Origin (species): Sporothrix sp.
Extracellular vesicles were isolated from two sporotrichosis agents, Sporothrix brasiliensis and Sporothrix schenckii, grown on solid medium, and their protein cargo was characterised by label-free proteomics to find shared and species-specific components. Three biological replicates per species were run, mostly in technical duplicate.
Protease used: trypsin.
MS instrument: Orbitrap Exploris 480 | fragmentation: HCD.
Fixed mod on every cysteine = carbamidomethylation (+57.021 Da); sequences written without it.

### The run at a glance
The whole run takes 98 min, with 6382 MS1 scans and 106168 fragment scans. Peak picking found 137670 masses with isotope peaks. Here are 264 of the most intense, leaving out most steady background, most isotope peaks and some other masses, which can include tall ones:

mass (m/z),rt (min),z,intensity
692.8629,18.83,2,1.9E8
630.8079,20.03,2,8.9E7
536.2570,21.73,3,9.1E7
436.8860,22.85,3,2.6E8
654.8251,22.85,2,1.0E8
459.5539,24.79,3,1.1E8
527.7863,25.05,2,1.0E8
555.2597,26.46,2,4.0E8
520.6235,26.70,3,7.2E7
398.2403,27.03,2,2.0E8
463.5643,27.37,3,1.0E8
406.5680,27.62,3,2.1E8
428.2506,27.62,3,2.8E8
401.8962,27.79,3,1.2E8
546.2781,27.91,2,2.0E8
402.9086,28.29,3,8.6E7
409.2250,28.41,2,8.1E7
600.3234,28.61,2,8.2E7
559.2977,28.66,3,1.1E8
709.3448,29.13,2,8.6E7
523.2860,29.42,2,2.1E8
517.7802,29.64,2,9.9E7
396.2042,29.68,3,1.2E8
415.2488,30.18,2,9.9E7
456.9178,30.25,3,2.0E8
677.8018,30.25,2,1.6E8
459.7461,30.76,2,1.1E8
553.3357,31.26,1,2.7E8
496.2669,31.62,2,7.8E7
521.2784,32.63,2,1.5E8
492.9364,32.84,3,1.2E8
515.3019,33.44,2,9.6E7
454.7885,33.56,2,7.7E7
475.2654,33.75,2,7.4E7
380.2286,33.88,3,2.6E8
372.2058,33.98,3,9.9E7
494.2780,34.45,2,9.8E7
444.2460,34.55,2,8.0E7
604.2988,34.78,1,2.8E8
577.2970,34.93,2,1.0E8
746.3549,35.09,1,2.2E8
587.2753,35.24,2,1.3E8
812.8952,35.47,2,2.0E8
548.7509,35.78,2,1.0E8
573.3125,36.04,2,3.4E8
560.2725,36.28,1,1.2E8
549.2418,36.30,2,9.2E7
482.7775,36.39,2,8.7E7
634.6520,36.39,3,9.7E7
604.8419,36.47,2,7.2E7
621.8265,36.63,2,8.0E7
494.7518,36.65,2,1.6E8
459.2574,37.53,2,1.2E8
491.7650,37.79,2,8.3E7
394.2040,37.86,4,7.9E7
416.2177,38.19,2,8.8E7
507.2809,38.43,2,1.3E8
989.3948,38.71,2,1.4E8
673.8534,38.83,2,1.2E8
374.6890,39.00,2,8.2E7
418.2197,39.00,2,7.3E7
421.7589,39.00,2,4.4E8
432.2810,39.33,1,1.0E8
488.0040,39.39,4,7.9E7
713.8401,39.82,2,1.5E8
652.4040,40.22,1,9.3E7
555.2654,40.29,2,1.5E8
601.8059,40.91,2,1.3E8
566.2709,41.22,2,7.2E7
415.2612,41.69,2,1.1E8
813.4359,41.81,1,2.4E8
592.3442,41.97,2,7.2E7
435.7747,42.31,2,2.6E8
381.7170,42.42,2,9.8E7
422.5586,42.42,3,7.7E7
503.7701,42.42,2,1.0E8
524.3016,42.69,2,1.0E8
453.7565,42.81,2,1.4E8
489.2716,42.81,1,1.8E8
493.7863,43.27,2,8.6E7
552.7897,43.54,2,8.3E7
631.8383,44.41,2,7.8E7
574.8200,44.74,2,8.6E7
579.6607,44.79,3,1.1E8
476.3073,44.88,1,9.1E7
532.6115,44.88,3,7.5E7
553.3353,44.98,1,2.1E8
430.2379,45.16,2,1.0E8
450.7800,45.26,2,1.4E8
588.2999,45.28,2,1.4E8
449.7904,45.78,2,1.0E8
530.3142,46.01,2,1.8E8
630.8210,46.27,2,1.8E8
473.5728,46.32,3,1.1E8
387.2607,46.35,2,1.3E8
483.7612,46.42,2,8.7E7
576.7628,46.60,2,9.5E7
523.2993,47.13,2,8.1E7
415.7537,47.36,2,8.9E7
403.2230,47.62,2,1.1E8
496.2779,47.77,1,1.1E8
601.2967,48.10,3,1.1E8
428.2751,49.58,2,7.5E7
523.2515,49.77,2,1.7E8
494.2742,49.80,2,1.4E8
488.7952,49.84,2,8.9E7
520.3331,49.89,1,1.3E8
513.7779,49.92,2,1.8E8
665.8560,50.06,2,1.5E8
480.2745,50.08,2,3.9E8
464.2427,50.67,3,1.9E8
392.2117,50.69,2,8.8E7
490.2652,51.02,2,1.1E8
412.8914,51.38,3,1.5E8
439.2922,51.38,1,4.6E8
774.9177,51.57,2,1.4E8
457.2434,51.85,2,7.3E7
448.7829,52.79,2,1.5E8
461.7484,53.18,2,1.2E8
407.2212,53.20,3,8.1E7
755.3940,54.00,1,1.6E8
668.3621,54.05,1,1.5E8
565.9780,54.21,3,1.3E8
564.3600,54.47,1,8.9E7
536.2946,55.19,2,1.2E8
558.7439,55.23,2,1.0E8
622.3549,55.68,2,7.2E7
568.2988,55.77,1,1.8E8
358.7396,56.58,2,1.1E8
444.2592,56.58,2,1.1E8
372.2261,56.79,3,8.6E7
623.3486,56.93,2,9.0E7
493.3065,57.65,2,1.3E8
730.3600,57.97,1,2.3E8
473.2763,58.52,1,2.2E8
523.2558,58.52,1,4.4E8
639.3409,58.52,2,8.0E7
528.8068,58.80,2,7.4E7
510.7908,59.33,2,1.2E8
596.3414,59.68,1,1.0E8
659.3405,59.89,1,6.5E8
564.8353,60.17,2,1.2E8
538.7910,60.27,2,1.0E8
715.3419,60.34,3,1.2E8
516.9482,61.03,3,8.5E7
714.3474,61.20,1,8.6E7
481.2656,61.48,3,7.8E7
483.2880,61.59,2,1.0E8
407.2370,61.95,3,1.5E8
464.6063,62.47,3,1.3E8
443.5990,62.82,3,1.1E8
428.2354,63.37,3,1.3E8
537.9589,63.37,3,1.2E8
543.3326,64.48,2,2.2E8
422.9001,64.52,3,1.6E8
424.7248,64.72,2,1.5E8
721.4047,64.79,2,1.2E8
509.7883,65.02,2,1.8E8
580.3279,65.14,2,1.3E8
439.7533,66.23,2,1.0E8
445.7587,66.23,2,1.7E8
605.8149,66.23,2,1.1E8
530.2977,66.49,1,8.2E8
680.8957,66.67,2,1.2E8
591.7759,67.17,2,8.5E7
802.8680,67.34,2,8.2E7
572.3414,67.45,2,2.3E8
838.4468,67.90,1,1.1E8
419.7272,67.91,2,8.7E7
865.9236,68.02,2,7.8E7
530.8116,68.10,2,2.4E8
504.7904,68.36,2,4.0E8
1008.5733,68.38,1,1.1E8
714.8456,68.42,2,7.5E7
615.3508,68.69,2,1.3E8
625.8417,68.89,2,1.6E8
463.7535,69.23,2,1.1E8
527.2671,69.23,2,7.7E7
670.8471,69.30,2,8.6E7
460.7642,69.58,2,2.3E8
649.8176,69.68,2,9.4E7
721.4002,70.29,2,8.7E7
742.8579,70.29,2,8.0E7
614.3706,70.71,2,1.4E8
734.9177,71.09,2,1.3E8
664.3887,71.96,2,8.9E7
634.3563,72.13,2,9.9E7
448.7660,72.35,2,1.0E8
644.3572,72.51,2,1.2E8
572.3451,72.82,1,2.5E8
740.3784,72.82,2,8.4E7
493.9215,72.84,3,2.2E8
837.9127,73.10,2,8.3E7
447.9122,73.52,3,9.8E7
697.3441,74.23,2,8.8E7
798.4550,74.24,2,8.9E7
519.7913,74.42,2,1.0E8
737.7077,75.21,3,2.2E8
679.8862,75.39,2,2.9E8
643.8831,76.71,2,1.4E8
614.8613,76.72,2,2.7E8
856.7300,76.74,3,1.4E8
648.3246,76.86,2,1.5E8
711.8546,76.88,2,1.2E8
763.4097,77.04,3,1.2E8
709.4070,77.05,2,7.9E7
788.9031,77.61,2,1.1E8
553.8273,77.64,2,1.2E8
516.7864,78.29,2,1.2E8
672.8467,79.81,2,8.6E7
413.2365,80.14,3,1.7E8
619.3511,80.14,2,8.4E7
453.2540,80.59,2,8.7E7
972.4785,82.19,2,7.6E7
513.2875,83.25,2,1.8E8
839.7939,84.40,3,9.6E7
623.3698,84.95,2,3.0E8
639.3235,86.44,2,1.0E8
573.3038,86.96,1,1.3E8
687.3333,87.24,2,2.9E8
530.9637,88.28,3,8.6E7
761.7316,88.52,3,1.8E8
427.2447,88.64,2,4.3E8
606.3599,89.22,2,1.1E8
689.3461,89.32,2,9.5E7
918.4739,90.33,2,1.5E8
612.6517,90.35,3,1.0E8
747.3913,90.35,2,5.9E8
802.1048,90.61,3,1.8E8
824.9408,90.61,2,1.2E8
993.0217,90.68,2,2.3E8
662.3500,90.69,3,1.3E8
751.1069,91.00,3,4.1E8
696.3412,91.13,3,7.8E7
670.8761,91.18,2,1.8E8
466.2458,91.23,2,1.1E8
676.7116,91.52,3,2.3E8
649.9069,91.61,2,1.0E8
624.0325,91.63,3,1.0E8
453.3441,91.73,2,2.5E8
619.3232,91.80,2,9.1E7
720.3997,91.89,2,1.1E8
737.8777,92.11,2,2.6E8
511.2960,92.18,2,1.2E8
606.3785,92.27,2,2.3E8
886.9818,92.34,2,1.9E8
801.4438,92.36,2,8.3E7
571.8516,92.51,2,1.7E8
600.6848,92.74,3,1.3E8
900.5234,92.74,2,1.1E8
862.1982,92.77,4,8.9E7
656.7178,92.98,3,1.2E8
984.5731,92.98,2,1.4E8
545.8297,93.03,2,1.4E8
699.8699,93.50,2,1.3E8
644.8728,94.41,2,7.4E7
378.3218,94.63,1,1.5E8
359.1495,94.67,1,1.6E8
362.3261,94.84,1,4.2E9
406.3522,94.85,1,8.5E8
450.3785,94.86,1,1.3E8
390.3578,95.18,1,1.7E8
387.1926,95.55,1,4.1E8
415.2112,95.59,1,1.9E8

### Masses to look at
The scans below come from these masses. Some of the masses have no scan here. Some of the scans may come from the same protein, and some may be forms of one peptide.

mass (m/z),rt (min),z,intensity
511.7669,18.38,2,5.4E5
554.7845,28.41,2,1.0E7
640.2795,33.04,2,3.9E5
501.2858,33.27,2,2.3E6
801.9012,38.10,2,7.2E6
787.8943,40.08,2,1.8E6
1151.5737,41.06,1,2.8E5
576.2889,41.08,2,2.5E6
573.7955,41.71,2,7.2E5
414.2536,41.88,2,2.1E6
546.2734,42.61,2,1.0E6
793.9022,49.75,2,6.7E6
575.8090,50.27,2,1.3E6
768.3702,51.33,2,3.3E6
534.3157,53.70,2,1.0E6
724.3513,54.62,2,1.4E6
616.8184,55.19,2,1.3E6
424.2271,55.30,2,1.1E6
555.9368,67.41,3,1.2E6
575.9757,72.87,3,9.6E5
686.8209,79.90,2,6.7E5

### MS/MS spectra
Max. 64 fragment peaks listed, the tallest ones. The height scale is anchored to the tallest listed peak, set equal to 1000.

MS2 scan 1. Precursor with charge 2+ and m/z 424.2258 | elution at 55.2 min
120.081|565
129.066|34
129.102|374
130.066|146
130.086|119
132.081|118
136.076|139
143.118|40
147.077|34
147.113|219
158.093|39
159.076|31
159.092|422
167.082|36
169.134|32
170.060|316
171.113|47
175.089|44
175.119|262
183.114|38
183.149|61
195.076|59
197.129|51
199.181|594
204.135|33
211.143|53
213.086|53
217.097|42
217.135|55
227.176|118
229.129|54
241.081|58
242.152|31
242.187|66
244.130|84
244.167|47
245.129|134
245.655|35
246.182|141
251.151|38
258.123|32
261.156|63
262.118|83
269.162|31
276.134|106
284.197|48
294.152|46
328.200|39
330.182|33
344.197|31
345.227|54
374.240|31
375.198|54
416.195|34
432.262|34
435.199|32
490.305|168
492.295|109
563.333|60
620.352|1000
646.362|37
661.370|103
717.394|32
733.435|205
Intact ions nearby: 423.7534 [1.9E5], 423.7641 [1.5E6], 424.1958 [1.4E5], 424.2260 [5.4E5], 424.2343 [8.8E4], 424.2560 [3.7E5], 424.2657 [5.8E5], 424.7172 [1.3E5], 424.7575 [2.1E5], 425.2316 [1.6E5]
Peak assignments:
* 147.113 = y1 +K
* 246.182 = y2 +V
* 432.262 = y3 +W
* 661.370 = y6 +GTA
* 416.195 = b4
* 129.102 = y1-H2O
* 130.086 = y1-NH3
* 159.092 = Imm-W
Top hit: WGTAWVK
ID confidence: probable
Protein: Integral membrane protein (Ytp1) (SEPCBS119000_004452, A0ABP0DSG3, Sporothrix epigloea)

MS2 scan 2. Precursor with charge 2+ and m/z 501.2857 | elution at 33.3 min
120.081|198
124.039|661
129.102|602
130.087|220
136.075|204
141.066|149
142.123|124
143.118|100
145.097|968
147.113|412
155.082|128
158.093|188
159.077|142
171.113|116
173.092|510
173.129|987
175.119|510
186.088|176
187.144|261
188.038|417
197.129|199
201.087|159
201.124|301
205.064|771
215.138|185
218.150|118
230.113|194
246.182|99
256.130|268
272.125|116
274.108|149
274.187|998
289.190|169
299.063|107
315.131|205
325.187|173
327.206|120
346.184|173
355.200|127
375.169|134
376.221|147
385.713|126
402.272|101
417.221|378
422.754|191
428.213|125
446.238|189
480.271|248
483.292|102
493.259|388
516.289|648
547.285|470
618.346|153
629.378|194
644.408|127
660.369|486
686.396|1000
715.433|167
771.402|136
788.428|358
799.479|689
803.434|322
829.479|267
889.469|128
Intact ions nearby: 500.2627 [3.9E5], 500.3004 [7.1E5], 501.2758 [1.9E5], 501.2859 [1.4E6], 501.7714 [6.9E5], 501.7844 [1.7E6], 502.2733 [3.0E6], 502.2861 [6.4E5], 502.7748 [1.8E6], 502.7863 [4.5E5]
Peak assignments:
* 147.113 = y1 +K
* 218.150 = y2 +A
* 289.190 = y3 +A
* 402.272 = y4 +L
* 715.433 = y7 +AEL
* 829.479 = y8 +N
* 173.092 = b2 +TA
* 129.102 = y1-H2O
* 130.087 = y1-NH3
* 201.124 = y2-NH3
* 155.082 = b2-H2O
* 145.097 = a2
Top hit: TANAELLAAK
ID confidence: confident
Protein: Integral membrane protein (Ytp1) (SEPCBS119000_004452, A0ABP0DSG3, Sporothrix epigloea)
Likely also present: GM[Oxidation]IGIVAGGGR [z=2] - y1 175.119, b2 205.064, y4 346.184, b4 375.169, y5 417.221, y6 516.289, y7 629.378, y8 686.396, y9 799.479

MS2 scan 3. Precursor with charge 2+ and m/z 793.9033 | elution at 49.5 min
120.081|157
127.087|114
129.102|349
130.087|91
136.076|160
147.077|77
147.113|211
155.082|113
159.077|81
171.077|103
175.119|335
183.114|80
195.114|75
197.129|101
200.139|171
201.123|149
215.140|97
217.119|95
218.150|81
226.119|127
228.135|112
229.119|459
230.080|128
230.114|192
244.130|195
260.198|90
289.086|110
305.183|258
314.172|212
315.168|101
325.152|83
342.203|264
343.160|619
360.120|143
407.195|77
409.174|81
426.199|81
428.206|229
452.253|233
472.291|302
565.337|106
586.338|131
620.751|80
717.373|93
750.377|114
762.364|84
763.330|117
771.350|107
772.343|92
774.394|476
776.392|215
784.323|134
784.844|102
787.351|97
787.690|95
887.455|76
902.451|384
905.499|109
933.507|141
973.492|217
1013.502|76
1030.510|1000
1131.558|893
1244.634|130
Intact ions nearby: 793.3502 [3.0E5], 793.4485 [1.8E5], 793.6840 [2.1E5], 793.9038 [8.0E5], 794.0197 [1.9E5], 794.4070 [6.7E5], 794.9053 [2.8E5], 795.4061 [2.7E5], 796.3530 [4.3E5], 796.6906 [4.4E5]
Peak assignments: -
Top hit: no confident match

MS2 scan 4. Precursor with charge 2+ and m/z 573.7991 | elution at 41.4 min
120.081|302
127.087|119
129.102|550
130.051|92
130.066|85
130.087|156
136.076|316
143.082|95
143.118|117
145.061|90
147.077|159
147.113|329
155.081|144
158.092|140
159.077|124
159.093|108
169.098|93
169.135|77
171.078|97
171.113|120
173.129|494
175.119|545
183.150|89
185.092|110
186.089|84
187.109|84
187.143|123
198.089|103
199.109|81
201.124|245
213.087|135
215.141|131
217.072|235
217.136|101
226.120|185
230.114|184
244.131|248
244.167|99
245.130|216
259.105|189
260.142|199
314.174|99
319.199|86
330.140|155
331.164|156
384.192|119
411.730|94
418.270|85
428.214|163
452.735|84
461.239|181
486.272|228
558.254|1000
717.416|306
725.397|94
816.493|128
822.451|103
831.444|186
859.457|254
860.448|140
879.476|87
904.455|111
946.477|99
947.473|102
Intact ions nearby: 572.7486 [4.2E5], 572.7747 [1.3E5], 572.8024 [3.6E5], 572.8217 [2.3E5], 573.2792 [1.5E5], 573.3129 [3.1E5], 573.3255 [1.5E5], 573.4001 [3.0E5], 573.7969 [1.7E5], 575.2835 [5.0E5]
Peak assignments:
* 147.113 = y1 +K
* 831.444 = y8
* 946.477 = y9 +D
* 201.124 = b2 +TV
* 129.102 = y1-H2O
* 130.087 = y1-NH3
* 173.129 = a2
* 947.473 = y9 isotope
Top hit: TVDPASGVCLK
ID confidence: possible
Protein: SRP9 domain-containing protein (SEUCBS140593_005618, A0ABP0C040, Sporothrix eucalyptigena), if the peptide is right

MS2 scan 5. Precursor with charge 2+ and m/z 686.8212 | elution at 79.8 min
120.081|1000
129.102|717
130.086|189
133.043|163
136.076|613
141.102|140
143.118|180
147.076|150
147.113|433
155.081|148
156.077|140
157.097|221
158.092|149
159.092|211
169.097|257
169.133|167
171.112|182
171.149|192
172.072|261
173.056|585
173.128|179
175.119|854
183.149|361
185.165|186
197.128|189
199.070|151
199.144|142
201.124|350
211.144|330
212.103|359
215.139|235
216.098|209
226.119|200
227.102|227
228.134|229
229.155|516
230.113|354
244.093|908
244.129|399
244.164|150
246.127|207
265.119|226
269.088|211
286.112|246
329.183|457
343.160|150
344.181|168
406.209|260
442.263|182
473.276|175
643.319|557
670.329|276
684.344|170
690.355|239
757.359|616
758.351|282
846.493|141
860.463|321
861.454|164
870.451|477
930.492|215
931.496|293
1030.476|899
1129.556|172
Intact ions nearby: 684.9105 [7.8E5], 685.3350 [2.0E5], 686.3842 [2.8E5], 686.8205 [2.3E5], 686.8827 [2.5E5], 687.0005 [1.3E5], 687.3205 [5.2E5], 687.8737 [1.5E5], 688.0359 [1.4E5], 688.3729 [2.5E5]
Peak assignments:
* 175.119 = y1 +R
* 643.319 = y5
* 757.359 = y6 +N
* 870.451 = y7 +I
* 1030.476 = y8 +C
* 1129.556 = y9 +V
* 173.056 = b2 +DG
* 244.093 = b3 +A
* 343.160 = b4 +V
* 158.092 = y1-NH3
* 216.098 = a3
* 228.134 = int. GAV
* 120.081 = Imm-F
* 133.043 = Imm-C(cam)
Top hit: DGAVCINFSSFR
ID confidence: confident
Protein: Methylenetetrahydrofolate dehydrogenase [NAD(+)] (mtd1, A0ABP0CSU0, Sporothrix eucalyptigena)

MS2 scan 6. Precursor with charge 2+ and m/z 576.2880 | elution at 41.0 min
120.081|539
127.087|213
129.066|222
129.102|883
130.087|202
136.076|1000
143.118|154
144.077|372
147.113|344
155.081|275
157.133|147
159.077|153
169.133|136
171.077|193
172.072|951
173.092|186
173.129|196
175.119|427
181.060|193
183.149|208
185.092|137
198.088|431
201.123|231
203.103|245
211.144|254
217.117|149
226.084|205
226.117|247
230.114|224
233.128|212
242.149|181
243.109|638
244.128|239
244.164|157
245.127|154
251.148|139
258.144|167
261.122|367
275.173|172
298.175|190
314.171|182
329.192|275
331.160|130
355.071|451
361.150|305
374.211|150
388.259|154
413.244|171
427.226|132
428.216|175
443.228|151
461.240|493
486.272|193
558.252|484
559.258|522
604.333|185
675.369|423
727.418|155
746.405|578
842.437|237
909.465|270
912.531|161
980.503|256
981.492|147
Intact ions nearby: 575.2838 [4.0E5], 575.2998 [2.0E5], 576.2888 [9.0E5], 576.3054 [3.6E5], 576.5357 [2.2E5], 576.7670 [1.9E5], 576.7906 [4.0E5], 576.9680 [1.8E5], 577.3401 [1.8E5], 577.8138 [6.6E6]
Peak assignments:
* 147.113 = y1 +K
* 275.173 = y2 +Q
* 388.259 = y3 +L
* 604.333 = y5 +TD
* 675.369 = y6 +A
* 746.405 = y7 +A
* 909.465 = y8 +Y
* 980.503 = y9 +A
* 172.072 = b1 +[Carbamyl]-Q
* 243.109 = b2 +A
* 129.102 = y1-H2O
* 130.087 = y1-NH3
* 258.144 = y2-NH3
* 226.084 = b2-NH3
* 144.077 = a1
* 226.117 = int. AAT-H2O
* 244.128 = int. AAT
* 136.076 = Imm-Y
Top hit: [Carbamyl]-QAYAATDLQK
ID confidence: probable
Protein: Transmembrane nucleoporin (POM33, A0ABP0CJC6, Sporothrix eucalyptigena)

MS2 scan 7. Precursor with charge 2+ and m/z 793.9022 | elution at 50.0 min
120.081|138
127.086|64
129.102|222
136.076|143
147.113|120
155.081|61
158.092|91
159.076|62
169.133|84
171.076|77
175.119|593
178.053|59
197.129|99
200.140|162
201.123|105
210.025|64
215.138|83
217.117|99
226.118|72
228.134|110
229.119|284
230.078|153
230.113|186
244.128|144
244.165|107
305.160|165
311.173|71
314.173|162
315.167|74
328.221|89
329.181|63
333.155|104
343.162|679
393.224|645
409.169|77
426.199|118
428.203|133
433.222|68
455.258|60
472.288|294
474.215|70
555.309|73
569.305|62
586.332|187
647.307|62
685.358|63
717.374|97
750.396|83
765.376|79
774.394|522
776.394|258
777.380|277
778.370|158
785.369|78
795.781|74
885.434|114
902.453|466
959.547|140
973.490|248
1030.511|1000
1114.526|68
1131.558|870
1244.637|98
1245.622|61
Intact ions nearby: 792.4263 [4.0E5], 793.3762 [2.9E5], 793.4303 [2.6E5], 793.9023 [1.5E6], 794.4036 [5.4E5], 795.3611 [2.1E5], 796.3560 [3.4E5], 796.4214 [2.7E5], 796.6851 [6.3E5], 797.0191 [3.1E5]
Peak assignments: -
Top hit: unknown

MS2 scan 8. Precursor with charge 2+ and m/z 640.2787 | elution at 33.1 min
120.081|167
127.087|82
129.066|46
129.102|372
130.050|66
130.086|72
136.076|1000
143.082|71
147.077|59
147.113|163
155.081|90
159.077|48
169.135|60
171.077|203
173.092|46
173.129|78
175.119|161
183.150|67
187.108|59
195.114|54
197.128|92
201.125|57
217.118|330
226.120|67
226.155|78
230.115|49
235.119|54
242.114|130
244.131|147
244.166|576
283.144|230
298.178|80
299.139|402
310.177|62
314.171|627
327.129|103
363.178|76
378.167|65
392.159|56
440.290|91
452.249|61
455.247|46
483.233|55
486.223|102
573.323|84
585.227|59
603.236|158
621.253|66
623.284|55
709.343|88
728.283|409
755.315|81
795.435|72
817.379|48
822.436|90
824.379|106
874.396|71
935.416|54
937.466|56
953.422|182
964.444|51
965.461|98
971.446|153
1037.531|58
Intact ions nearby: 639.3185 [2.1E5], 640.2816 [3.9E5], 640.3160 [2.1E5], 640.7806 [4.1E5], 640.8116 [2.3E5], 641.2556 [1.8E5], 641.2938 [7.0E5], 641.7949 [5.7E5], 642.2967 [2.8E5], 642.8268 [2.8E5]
Peak assignments:
* 147.113 = y1 +K
* 310.177 = y2 +Y
* 452.249 = y4 +AA
* 824.379 = y8
* 953.422 = y9 +E
* 327.129 = b2 +YY
* 129.102 = y1-H2O
* 130.086 = y1-NH3
* 935.416 = y9-H2O
* 299.139 = a2
* 136.076 = Imm-Y
Top hit: YYEGADEAAYK
ID confidence: probable
Protein: Kinase (KCS1, A0ABP0CI87, Sporothrix eucalyptigena)

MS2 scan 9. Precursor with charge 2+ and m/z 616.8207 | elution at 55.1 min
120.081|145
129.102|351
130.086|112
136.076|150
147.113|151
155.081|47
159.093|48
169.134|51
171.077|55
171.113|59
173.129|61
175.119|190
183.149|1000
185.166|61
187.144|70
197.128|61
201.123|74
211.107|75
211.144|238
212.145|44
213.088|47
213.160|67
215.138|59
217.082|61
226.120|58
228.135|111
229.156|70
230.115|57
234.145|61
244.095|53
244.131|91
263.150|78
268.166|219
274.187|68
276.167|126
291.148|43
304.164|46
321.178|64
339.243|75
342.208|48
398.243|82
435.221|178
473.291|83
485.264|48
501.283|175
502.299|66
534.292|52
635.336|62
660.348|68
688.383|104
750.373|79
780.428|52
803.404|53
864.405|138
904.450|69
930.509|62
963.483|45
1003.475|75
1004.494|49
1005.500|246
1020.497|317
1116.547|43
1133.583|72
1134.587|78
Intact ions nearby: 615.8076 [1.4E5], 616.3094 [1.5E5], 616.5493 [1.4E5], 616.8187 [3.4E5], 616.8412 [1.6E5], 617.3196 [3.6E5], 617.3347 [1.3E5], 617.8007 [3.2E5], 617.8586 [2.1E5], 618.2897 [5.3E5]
Peak assignments:
* 175.119 = y1 +R
* 274.187 = y2 +V
* 502.299 = y4 +VE
* 688.383 = y5 +W
* 803.404 = y6 +D
* 904.450 = y7 +T
* 1005.500 = y8 +T
* 228.135 = b2 +VQ
* 211.107 = b2-NH3
* 159.093 = Imm-W
Top hit: VQTTDWVEVR
ID confidence: confident
Protein: MICOS complex subunit MIC12 (SEUCBS140593_000675, A0ABP0ARV6, Sporothrix eucalyptigena)

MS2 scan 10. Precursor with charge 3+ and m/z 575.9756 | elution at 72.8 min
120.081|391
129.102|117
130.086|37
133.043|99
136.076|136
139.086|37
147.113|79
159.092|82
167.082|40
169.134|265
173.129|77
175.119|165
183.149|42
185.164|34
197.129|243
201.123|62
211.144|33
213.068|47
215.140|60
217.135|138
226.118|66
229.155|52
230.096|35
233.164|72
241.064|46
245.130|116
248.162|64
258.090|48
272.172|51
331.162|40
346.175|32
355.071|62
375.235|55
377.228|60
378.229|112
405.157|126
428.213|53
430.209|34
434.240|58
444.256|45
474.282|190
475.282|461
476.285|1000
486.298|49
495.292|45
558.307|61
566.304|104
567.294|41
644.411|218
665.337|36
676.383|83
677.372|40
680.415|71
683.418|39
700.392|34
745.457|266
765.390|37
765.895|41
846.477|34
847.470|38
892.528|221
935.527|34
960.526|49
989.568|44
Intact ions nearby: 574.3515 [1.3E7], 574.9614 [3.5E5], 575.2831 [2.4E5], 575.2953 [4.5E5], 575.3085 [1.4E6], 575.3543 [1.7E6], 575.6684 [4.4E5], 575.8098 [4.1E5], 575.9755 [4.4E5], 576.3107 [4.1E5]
Peak assignments:
* 175.119 = y1 +R
* 272.172 = y2 +P
* 683.418 = y6
* 846.477 = y7 +Y
* 960.526 = y8 +N
* 665.337 = y11 2+ +MTH
* 765.390 = y13 2+ +SI
* 197.129 = b2 +VP
* 169.134 = a2
* 136.076 = Imm-Y
* 765.895 = y13 2+ isotope
Top hit: VPSIMTHNYGLQIPR
ID confidence: confident
Protein: Nuclear envelope pore membrane protein (SEUCBS140593_008080, A0ABP0CL12, Sporothrix eucalyptigena)

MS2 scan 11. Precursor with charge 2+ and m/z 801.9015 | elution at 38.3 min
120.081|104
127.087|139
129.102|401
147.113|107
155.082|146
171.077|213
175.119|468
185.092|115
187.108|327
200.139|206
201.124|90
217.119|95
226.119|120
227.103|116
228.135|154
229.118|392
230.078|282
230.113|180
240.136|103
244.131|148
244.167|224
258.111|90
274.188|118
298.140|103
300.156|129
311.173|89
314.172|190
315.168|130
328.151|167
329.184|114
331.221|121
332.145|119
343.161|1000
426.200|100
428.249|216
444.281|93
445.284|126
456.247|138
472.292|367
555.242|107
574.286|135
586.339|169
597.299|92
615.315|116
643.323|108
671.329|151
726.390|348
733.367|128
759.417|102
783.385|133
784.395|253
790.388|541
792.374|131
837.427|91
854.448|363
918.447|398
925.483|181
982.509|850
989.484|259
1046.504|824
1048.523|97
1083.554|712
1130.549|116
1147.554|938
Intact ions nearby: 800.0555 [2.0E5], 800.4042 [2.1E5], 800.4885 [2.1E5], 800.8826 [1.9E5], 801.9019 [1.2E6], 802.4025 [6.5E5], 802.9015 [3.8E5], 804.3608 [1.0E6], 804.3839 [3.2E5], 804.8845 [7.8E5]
Peak assignments: -
Top hit: no peptide assigned

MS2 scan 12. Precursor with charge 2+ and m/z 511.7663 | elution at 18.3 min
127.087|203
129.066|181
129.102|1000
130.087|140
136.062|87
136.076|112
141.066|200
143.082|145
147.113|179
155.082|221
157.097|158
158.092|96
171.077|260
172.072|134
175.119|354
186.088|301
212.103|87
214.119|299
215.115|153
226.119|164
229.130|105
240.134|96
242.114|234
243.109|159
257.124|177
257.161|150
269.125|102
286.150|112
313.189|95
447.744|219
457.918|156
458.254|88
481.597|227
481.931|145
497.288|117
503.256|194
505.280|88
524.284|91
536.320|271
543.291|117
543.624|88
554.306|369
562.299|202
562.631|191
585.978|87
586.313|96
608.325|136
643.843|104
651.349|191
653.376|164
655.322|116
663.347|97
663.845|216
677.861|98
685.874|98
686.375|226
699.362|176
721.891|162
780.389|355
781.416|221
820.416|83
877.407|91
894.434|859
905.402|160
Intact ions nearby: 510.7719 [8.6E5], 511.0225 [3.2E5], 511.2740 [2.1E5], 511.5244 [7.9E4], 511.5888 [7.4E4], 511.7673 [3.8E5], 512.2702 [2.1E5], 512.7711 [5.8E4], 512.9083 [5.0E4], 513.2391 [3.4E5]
Peak assignments:
* 175.119 = y1 +R
* 536.320 = y4 +YVV
* 651.349 = y5 +D
* 780.389 = y6 +E
* 894.434 = y7 +N
* 158.092 = y1-NH3
* 257.161 = y2-NH3
* 877.407 = y7-NH3
* 226.119 = b2-NH3
* 503.256 = parent-NH3 2+
* 136.076 = Imm-Y
Top hit: KNEDYVVR
ID confidence: confident
Protein: GDP-mannose transporter (VRG4, A0ABP0BV45, Sporothrix eucalyptigena)

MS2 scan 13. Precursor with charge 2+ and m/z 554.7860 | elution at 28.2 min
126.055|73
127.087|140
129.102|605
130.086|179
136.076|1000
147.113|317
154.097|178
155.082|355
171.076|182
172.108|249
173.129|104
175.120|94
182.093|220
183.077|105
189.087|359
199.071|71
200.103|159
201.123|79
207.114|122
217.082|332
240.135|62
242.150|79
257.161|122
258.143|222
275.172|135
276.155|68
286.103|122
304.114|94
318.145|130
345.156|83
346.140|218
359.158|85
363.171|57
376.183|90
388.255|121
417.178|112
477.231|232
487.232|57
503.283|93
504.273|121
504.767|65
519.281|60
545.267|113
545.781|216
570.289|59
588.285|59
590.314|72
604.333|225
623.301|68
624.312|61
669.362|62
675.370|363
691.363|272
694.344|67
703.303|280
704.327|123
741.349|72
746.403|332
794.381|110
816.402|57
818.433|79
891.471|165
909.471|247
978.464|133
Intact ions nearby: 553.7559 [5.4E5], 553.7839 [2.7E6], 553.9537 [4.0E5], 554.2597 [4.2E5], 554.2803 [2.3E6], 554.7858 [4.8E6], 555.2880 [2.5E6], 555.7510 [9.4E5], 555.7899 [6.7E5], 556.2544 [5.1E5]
Against scan 6, the neutral mass is about 43.00 Da lighter. The peaks in common include scan 6's y1, y2, y3, y5, y6, y7 and y8. Shifted by that mass: that scan's b2 to 200.103.
Peak assignments:
* 147.113 = y1 +K
* 275.172 = y2 +Q
* 388.255 = y3 +L
* 503.283 = y4 +D
* 604.333 = y5 +T
* 675.370 = y6 +A
* 746.403 = y7 +A
* 909.471 = y8 +Y
* 200.103 = b2 +QA
* 363.171 = b3 +Y
* 129.102 = y1-H2O
* 130.086 = y1-NH3
* 257.161 = y2-H2O
* 258.143 = y2-NH3
* 891.471 = y8-H2O
* 182.093 = b2-H2O
* 183.077 = b2-NH3
* 345.156 = b3-H2O
* 346.140 = b3-NH3
* 417.178 = b4-NH3
* 487.232 = b5-H2O
* 588.285 = b6-H2O
* 703.303 = b7-H2O
* 816.402 = b8-H2O
* 172.108 = a2
* 545.781 = parent-H2O 2+
* 189.087 = int. TD-CO
* 199.071 = int. TD-H2O
* 217.082 = int. TD
* 242.150 = int. LQ
* 359.158 = int. AATD
* 136.076 = Imm-Y
Top hit: QAYAATDLQK
ID confidence: confident
Protein: Transmembrane nucleoporin (POM33, A0ABP0CJC6, Sporothrix eucalyptigena)

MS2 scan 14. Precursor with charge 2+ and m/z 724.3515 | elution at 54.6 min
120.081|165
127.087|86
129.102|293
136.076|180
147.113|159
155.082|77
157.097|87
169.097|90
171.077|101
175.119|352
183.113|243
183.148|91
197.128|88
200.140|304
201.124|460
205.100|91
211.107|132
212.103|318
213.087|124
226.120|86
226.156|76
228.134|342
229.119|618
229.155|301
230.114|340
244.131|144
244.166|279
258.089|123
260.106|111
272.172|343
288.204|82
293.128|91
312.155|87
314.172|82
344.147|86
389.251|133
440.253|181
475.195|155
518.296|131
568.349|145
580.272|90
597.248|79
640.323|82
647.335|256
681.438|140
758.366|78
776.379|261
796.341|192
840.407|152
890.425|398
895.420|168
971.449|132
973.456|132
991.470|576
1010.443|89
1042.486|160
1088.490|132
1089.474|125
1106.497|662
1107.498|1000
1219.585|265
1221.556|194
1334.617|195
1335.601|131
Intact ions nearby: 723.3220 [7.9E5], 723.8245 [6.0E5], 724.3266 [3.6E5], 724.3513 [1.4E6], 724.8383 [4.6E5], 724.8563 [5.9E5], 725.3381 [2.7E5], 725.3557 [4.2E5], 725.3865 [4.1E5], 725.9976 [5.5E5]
Peak assignments:
* 175.119 = y1 +R
* 288.204 = y2 +L
* 389.251 = y3 +T
* 518.296 = y4 +E
* 647.335 = y5 +E
* 776.379 = y6 +E
* 890.425 = y7 +N
* 991.470 = y8 +T
* 1106.497 = y9 +D
* 1219.585 = y10 +L
* 1334.617 = y11 +D
* 229.119 = b2 +LD
* 758.366 = y6-H2O
* 973.456 = y8-H2O
* 1088.490 = y9-H2O
* 1089.474 = y9-NH3
* 211.107 = b2-H2O
* 201.124 = a2
* 344.147 = int. DLD
Top hit: LDLDTNEEETLR
ID confidence: confident
Protein: Nuclear envelope pore membrane protein (SEUCBS140593_008080, A0ABP0CL12, Sporothrix eucalyptigena)

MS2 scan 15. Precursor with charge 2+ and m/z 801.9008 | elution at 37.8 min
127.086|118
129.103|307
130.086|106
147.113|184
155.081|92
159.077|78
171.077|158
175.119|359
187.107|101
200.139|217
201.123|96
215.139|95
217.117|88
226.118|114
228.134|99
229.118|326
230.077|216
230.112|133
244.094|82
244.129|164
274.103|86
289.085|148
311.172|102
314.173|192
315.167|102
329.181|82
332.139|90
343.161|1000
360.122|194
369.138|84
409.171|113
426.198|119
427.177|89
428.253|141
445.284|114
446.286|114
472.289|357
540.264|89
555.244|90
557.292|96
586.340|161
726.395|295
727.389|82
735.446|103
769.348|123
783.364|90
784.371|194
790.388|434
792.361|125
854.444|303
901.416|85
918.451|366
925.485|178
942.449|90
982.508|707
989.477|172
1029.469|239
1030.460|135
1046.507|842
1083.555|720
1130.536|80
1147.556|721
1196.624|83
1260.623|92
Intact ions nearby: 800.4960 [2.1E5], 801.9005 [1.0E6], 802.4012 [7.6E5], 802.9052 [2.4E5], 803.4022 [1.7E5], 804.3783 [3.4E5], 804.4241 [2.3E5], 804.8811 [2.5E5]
Peak assignments: -
Top hit: not identified

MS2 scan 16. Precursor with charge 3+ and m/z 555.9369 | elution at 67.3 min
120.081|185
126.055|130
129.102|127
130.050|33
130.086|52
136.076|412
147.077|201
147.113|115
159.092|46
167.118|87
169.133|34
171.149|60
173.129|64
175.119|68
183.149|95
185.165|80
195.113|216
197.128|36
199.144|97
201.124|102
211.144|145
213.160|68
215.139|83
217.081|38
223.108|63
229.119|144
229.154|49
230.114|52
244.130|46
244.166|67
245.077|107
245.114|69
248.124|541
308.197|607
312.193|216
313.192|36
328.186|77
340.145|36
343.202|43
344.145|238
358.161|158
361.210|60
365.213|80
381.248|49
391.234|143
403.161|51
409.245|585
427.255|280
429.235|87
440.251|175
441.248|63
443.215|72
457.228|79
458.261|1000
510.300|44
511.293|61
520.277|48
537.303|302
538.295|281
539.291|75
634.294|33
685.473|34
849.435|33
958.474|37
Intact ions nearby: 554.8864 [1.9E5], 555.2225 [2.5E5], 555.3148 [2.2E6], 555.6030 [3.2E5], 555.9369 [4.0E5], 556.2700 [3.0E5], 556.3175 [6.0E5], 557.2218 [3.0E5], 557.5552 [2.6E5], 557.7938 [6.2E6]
Peak assignments:
* 147.113 = y1 +K
* 958.474 = y9
* 129.102 = y1-H2O
* 130.086 = y1-NH3
* 201.124 = y2-NH3
* 520.277 = y10-H2O 2+
* 223.108 = a2
* 120.081 = Imm-F
* 136.076 = Imm-Y
Top hit: YSIDEVHDAFGNVAK as its M+1 isotope
ID confidence: possible
Protein: Nuclear envelope pore membrane protein (SEUCBS140593_008080, A0ABP0CL12, Sporothrix eucalyptigena), if the peptide is right

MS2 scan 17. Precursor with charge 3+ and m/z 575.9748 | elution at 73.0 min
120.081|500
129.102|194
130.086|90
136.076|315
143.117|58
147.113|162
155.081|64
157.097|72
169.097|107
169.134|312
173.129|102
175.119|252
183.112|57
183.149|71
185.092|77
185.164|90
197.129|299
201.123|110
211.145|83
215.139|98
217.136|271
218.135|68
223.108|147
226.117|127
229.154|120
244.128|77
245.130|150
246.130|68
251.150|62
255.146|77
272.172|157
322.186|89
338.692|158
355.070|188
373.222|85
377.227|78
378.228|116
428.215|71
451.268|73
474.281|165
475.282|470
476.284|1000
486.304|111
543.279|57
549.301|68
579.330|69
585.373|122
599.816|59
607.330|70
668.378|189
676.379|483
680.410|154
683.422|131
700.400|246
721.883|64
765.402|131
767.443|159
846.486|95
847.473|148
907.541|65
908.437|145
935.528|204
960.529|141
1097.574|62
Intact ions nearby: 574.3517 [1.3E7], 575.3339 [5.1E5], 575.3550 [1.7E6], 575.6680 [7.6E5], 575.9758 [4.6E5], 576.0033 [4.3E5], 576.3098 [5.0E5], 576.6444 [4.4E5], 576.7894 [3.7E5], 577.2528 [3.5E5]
Same precursor as scan 10 and at about the same time. Recurring here: that scan's b2, y1, y2, y6, y7, y8 and y13 2+.
Peak assignments:
* 175.119 = y1 +R
* 272.172 = y2 +P
* 683.422 = y6
* 846.486 = y7 +Y
* 960.529 = y8 +N
* 549.301 = y9 2+ +H
* 599.816 = y10 2+ +T
* 721.883 = y12 2+ +IM
* 765.402 = y13 2+ +S
* 197.129 = b2 +VP
* 255.146 = y2-NH3
* 169.134 = a2
* 136.076 = Imm-Y
Top hit: VPSIMTHNYGLQIPR
ID confidence: confident
Protein: Nuclear envelope pore membrane protein (SEUCBS140593_008080, A0ABP0CL12, Sporothrix eucalyptigena)
Likely also present: VLSRPDVPALPQIYR [z=3] - y3 451.268, y4 579.330, b6 668.378, y5 676.379, b7 767.443, b9 935.528

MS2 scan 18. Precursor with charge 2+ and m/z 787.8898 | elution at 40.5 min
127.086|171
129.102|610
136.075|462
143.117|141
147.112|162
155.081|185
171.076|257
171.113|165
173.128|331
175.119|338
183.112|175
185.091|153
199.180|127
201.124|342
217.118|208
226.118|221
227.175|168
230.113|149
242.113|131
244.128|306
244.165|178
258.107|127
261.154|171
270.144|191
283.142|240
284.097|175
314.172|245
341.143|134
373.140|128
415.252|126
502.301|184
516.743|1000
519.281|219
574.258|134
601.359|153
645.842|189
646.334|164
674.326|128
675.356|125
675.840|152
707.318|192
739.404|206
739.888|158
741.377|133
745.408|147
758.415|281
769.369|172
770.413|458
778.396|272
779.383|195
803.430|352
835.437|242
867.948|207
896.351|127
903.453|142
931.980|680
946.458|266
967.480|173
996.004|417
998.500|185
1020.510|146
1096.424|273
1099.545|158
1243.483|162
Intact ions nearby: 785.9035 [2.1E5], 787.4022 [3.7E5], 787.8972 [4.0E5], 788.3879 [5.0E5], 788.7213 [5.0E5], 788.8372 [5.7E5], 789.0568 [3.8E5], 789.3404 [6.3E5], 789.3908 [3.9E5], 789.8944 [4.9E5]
Peak assignments:
* 147.112 = y1 +K
* 261.154 = y2 +N
* 502.301 = y5 +GAL
* 601.359 = y6 +V
* 835.437 = y8 +SM[Oxidation]
* 998.500 = y9 +Y
* 1099.545 = y10 +T
* 201.124 = b2 +VT
* 129.102 = y1-H2O
* 244.128 = y2-NH3
* 183.112 = b2-H2O
* 270.144 = b3-H2O
* 173.128 = a2
* 779.383 = parent-NH3 2+
* 136.075 = Imm-Y
Top hit: VTSSTTYSM[Oxidation]VGALNK
ID confidence: confident
Protein: GDP-mannose transporter (VRG4, A0ABP0BV45, Sporothrix eucalyptigena)

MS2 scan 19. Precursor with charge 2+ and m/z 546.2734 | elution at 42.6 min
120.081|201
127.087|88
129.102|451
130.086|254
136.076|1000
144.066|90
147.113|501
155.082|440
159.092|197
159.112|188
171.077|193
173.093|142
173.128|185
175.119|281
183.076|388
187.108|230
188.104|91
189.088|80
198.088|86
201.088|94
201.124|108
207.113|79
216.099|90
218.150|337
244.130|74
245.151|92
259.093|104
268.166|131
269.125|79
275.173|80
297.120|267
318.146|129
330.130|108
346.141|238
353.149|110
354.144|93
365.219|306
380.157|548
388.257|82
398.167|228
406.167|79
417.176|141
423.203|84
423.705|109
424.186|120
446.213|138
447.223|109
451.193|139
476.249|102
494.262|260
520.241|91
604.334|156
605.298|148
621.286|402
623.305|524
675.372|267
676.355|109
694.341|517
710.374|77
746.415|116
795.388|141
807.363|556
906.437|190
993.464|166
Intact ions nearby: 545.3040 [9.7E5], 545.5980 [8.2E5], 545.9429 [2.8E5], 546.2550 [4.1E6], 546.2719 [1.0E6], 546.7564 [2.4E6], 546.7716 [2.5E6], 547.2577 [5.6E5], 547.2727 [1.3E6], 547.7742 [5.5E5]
Against scan 13, the neutral mass is about 17.03 Da lighter. The peaks in common include scan 13's y1, y2, y3, y5, y6 and y7. Shifted by that mass: that scan's b2 to 183.076, b3 to 346.141.
Peak assignments:
* 147.113 = y1 +K
* 275.173 = y2 +Q
* 388.257 = y3 +L
* 604.334 = y5 +TD
* 675.372 = y6 +A
* 746.415 = y7 +A
* 183.076 = b2 +[Gln->pyro-Glu]-QA
* 346.141 = b3 +Y
* 417.176 = b4 +A
* 129.102 = y1-H2O
* 130.086 = y1-NH3
* 155.082 = a2
* 318.146 = a3
* 244.130 = int. AAT
* 136.076 = Imm-Y
Top hit: [Gln->pyro-Glu]-QAYAATDLQK
ID confidence: confident
Protein: Transmembrane nucleoporin (POM33, A0ABP0CJC6, Sporothrix eucalyptigena)

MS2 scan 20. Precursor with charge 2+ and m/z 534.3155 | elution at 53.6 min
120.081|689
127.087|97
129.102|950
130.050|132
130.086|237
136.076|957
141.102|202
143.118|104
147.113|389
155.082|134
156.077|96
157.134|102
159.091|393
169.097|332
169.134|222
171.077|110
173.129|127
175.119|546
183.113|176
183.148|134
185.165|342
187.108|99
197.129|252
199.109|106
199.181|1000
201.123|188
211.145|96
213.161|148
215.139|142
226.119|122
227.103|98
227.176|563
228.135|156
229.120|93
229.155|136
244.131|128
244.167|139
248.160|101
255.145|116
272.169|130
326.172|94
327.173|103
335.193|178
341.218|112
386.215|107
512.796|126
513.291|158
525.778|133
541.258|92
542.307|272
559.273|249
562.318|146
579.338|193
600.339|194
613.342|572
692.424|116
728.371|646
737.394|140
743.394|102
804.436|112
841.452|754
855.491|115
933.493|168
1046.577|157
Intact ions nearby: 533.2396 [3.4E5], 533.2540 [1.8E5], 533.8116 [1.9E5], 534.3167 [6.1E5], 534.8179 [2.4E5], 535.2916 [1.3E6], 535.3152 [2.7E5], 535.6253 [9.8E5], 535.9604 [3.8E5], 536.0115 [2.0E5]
Peak assignments:
* 175.119 = y1 +R
* 272.169 = y2 +P
* 386.215 = y3 +N
* 542.307 = y5 +GV
* 613.342 = y6 +A
* 728.371 = y7 +D
* 841.452 = y8 +L
* 227.176 = b2 +LL
* 255.145 = y2-NH3
* 199.181 = a2
* 228.135 = int. AGV
Top hit: LLLDAGVNPR
ID confidence: confident
Protein: Ankyrin repeat protein (SEUCBS140593_005253, A0ABP0BV16, Sporothrix eucalyptigena)

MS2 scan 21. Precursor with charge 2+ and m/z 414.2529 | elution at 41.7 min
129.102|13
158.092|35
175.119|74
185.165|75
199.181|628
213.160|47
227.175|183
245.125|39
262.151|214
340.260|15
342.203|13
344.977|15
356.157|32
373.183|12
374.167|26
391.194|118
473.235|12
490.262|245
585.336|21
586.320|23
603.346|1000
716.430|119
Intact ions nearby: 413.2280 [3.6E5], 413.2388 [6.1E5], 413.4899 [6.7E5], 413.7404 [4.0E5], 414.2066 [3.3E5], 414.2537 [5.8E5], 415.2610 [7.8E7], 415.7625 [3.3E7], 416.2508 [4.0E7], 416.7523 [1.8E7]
Peak assignments:
* 175.119 = y1 +R
* 158.092 = y1-NH3
Top hit: VPTELLR
ID confidence: possible
Protein: Methylenetetrahydrofolate dehydrogenase [NAD(+)] (mtd1, A0ABP0CSU0, Sporothrix eucalyptigena), if the peptide is right

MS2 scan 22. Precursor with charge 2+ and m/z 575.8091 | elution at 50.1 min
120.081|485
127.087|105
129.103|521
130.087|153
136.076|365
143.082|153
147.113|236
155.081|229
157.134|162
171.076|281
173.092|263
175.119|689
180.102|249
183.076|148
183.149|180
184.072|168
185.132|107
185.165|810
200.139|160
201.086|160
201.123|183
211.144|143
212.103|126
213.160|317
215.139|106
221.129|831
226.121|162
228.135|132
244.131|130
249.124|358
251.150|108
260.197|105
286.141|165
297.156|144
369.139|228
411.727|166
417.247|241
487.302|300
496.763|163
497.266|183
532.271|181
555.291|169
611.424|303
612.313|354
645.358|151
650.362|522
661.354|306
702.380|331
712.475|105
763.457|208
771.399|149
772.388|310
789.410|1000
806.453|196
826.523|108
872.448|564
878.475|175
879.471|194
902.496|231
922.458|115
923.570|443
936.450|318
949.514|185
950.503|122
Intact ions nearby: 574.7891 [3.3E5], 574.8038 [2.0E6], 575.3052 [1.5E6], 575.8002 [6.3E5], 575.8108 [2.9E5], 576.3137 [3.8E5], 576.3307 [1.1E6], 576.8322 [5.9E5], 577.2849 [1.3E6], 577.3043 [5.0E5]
Peak assignments:
* 147.113 = y1 +K
* 260.197 = y2 +L
* 661.354 = y7
* 789.410 = y8 +Q
* 902.496 = y9 +L
* 249.124 = b2 +TF
* 129.103 = y1-H2O
* 130.087 = y1-NH3
* 771.399 = y8-H2O
* 772.388 = y8-NH3
* 221.129 = a2
* 120.081 = Imm-F
Top hit: TFLQGTGGELK
ID confidence: probable
Protein: Nuclear envelope pore membrane protein (SEUCBS140593_008080, A0ABP0CL12, Sporothrix eucalyptigena)
Likely also present: VLM[Oxidation]SGLDLER [z=2] - y1 175.119, b2 213.160, y3 417.247, y4 532.271, y5 645.358, y6 702.380, y8 936.450

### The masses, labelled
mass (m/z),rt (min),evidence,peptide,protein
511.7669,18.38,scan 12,KNEDYVVR,VRG4
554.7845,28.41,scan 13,QAYAATDLQK,POM33
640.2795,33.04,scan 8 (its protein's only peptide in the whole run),YYEGADEAAYK,KCS1 (rests on one peptide)
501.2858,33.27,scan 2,TANAELLAAK,Integral membrane protein (Ytp1) (A0ABP0DSG3)
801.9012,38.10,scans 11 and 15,unknown,-
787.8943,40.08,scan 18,VTSSTTYSM[Oxidation]VGALNK,VRG4
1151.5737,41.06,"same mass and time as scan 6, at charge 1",[Carbamyl]-QAYAATDLQK,POM33
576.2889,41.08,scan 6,[Carbamyl]-QAYAATDLQK,POM33
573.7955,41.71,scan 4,TVDPASGVCLK (uncertain),"SRP9 domain-containing protein (A0ABP0C040), if the peptide is right"
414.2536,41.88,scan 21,VPTELLR (uncertain),"mtd1, if the peptide is right"
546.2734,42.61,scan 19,[Gln->pyro-Glu]-QAYAATDLQK,POM33
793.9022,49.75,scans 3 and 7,unknown,-
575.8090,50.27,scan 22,TFLQGTGGELK,Nuclear envelope pore membrane protein (A0ABP0CL12)
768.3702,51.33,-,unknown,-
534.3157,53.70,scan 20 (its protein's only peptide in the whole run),LLLDAGVNPR,Ankyrin repeat protein (A0ABP0BV16) (rests on one peptide)
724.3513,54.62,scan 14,LDLDTNEEETLR,Nuclear envelope pore membrane protein (A0ABP0CL12)
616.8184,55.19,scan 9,VQTTDWVEVR,MICOS complex subunit MIC12 (A0ABP0ARV6)
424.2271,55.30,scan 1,WGTAWVK,Integral membrane protein (Ytp1) (A0ABP0DSG3)
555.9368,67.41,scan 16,YSIDEVHDAFGNVAK as its M+1 isotope (only a guess),"Nuclear envelope pore membrane protein (A0ABP0CL12), if the peptide is right"
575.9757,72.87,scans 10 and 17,VPSIMTHNYGLQIPR,Nuclear envelope pore membrane protein (A0ABP0CL12)
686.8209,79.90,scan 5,DGAVCINFSSFR,mtd1

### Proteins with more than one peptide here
- Scans 1 and 2: 2 peptides of Integral membrane protein (Ytp1) (SEPCBS119000_004452, A0ABP0DSG3, Sporothrix epigloea). These scans cover residues 238-244 and 404-413 of its 495 residues.
- Scans 10, 14, 17 and 22: 3 peptides of Nuclear envelope pore membrane protein (SEUCBS140593_008080, A0ABP0CL12, Sporothrix eucalyptigena). These scans cover residues 271-282, 826-836 and 1121-1135 of its 1382 residues. Scan 16 may belong here too.
- Scans 12 and 18: 2 peptides of GDP-mannose transporter (VRG4, A0ABP0BV45, Sporothrix eucalyptigena). These scans cover residues 7-14 and 310-324 of its 395 residues.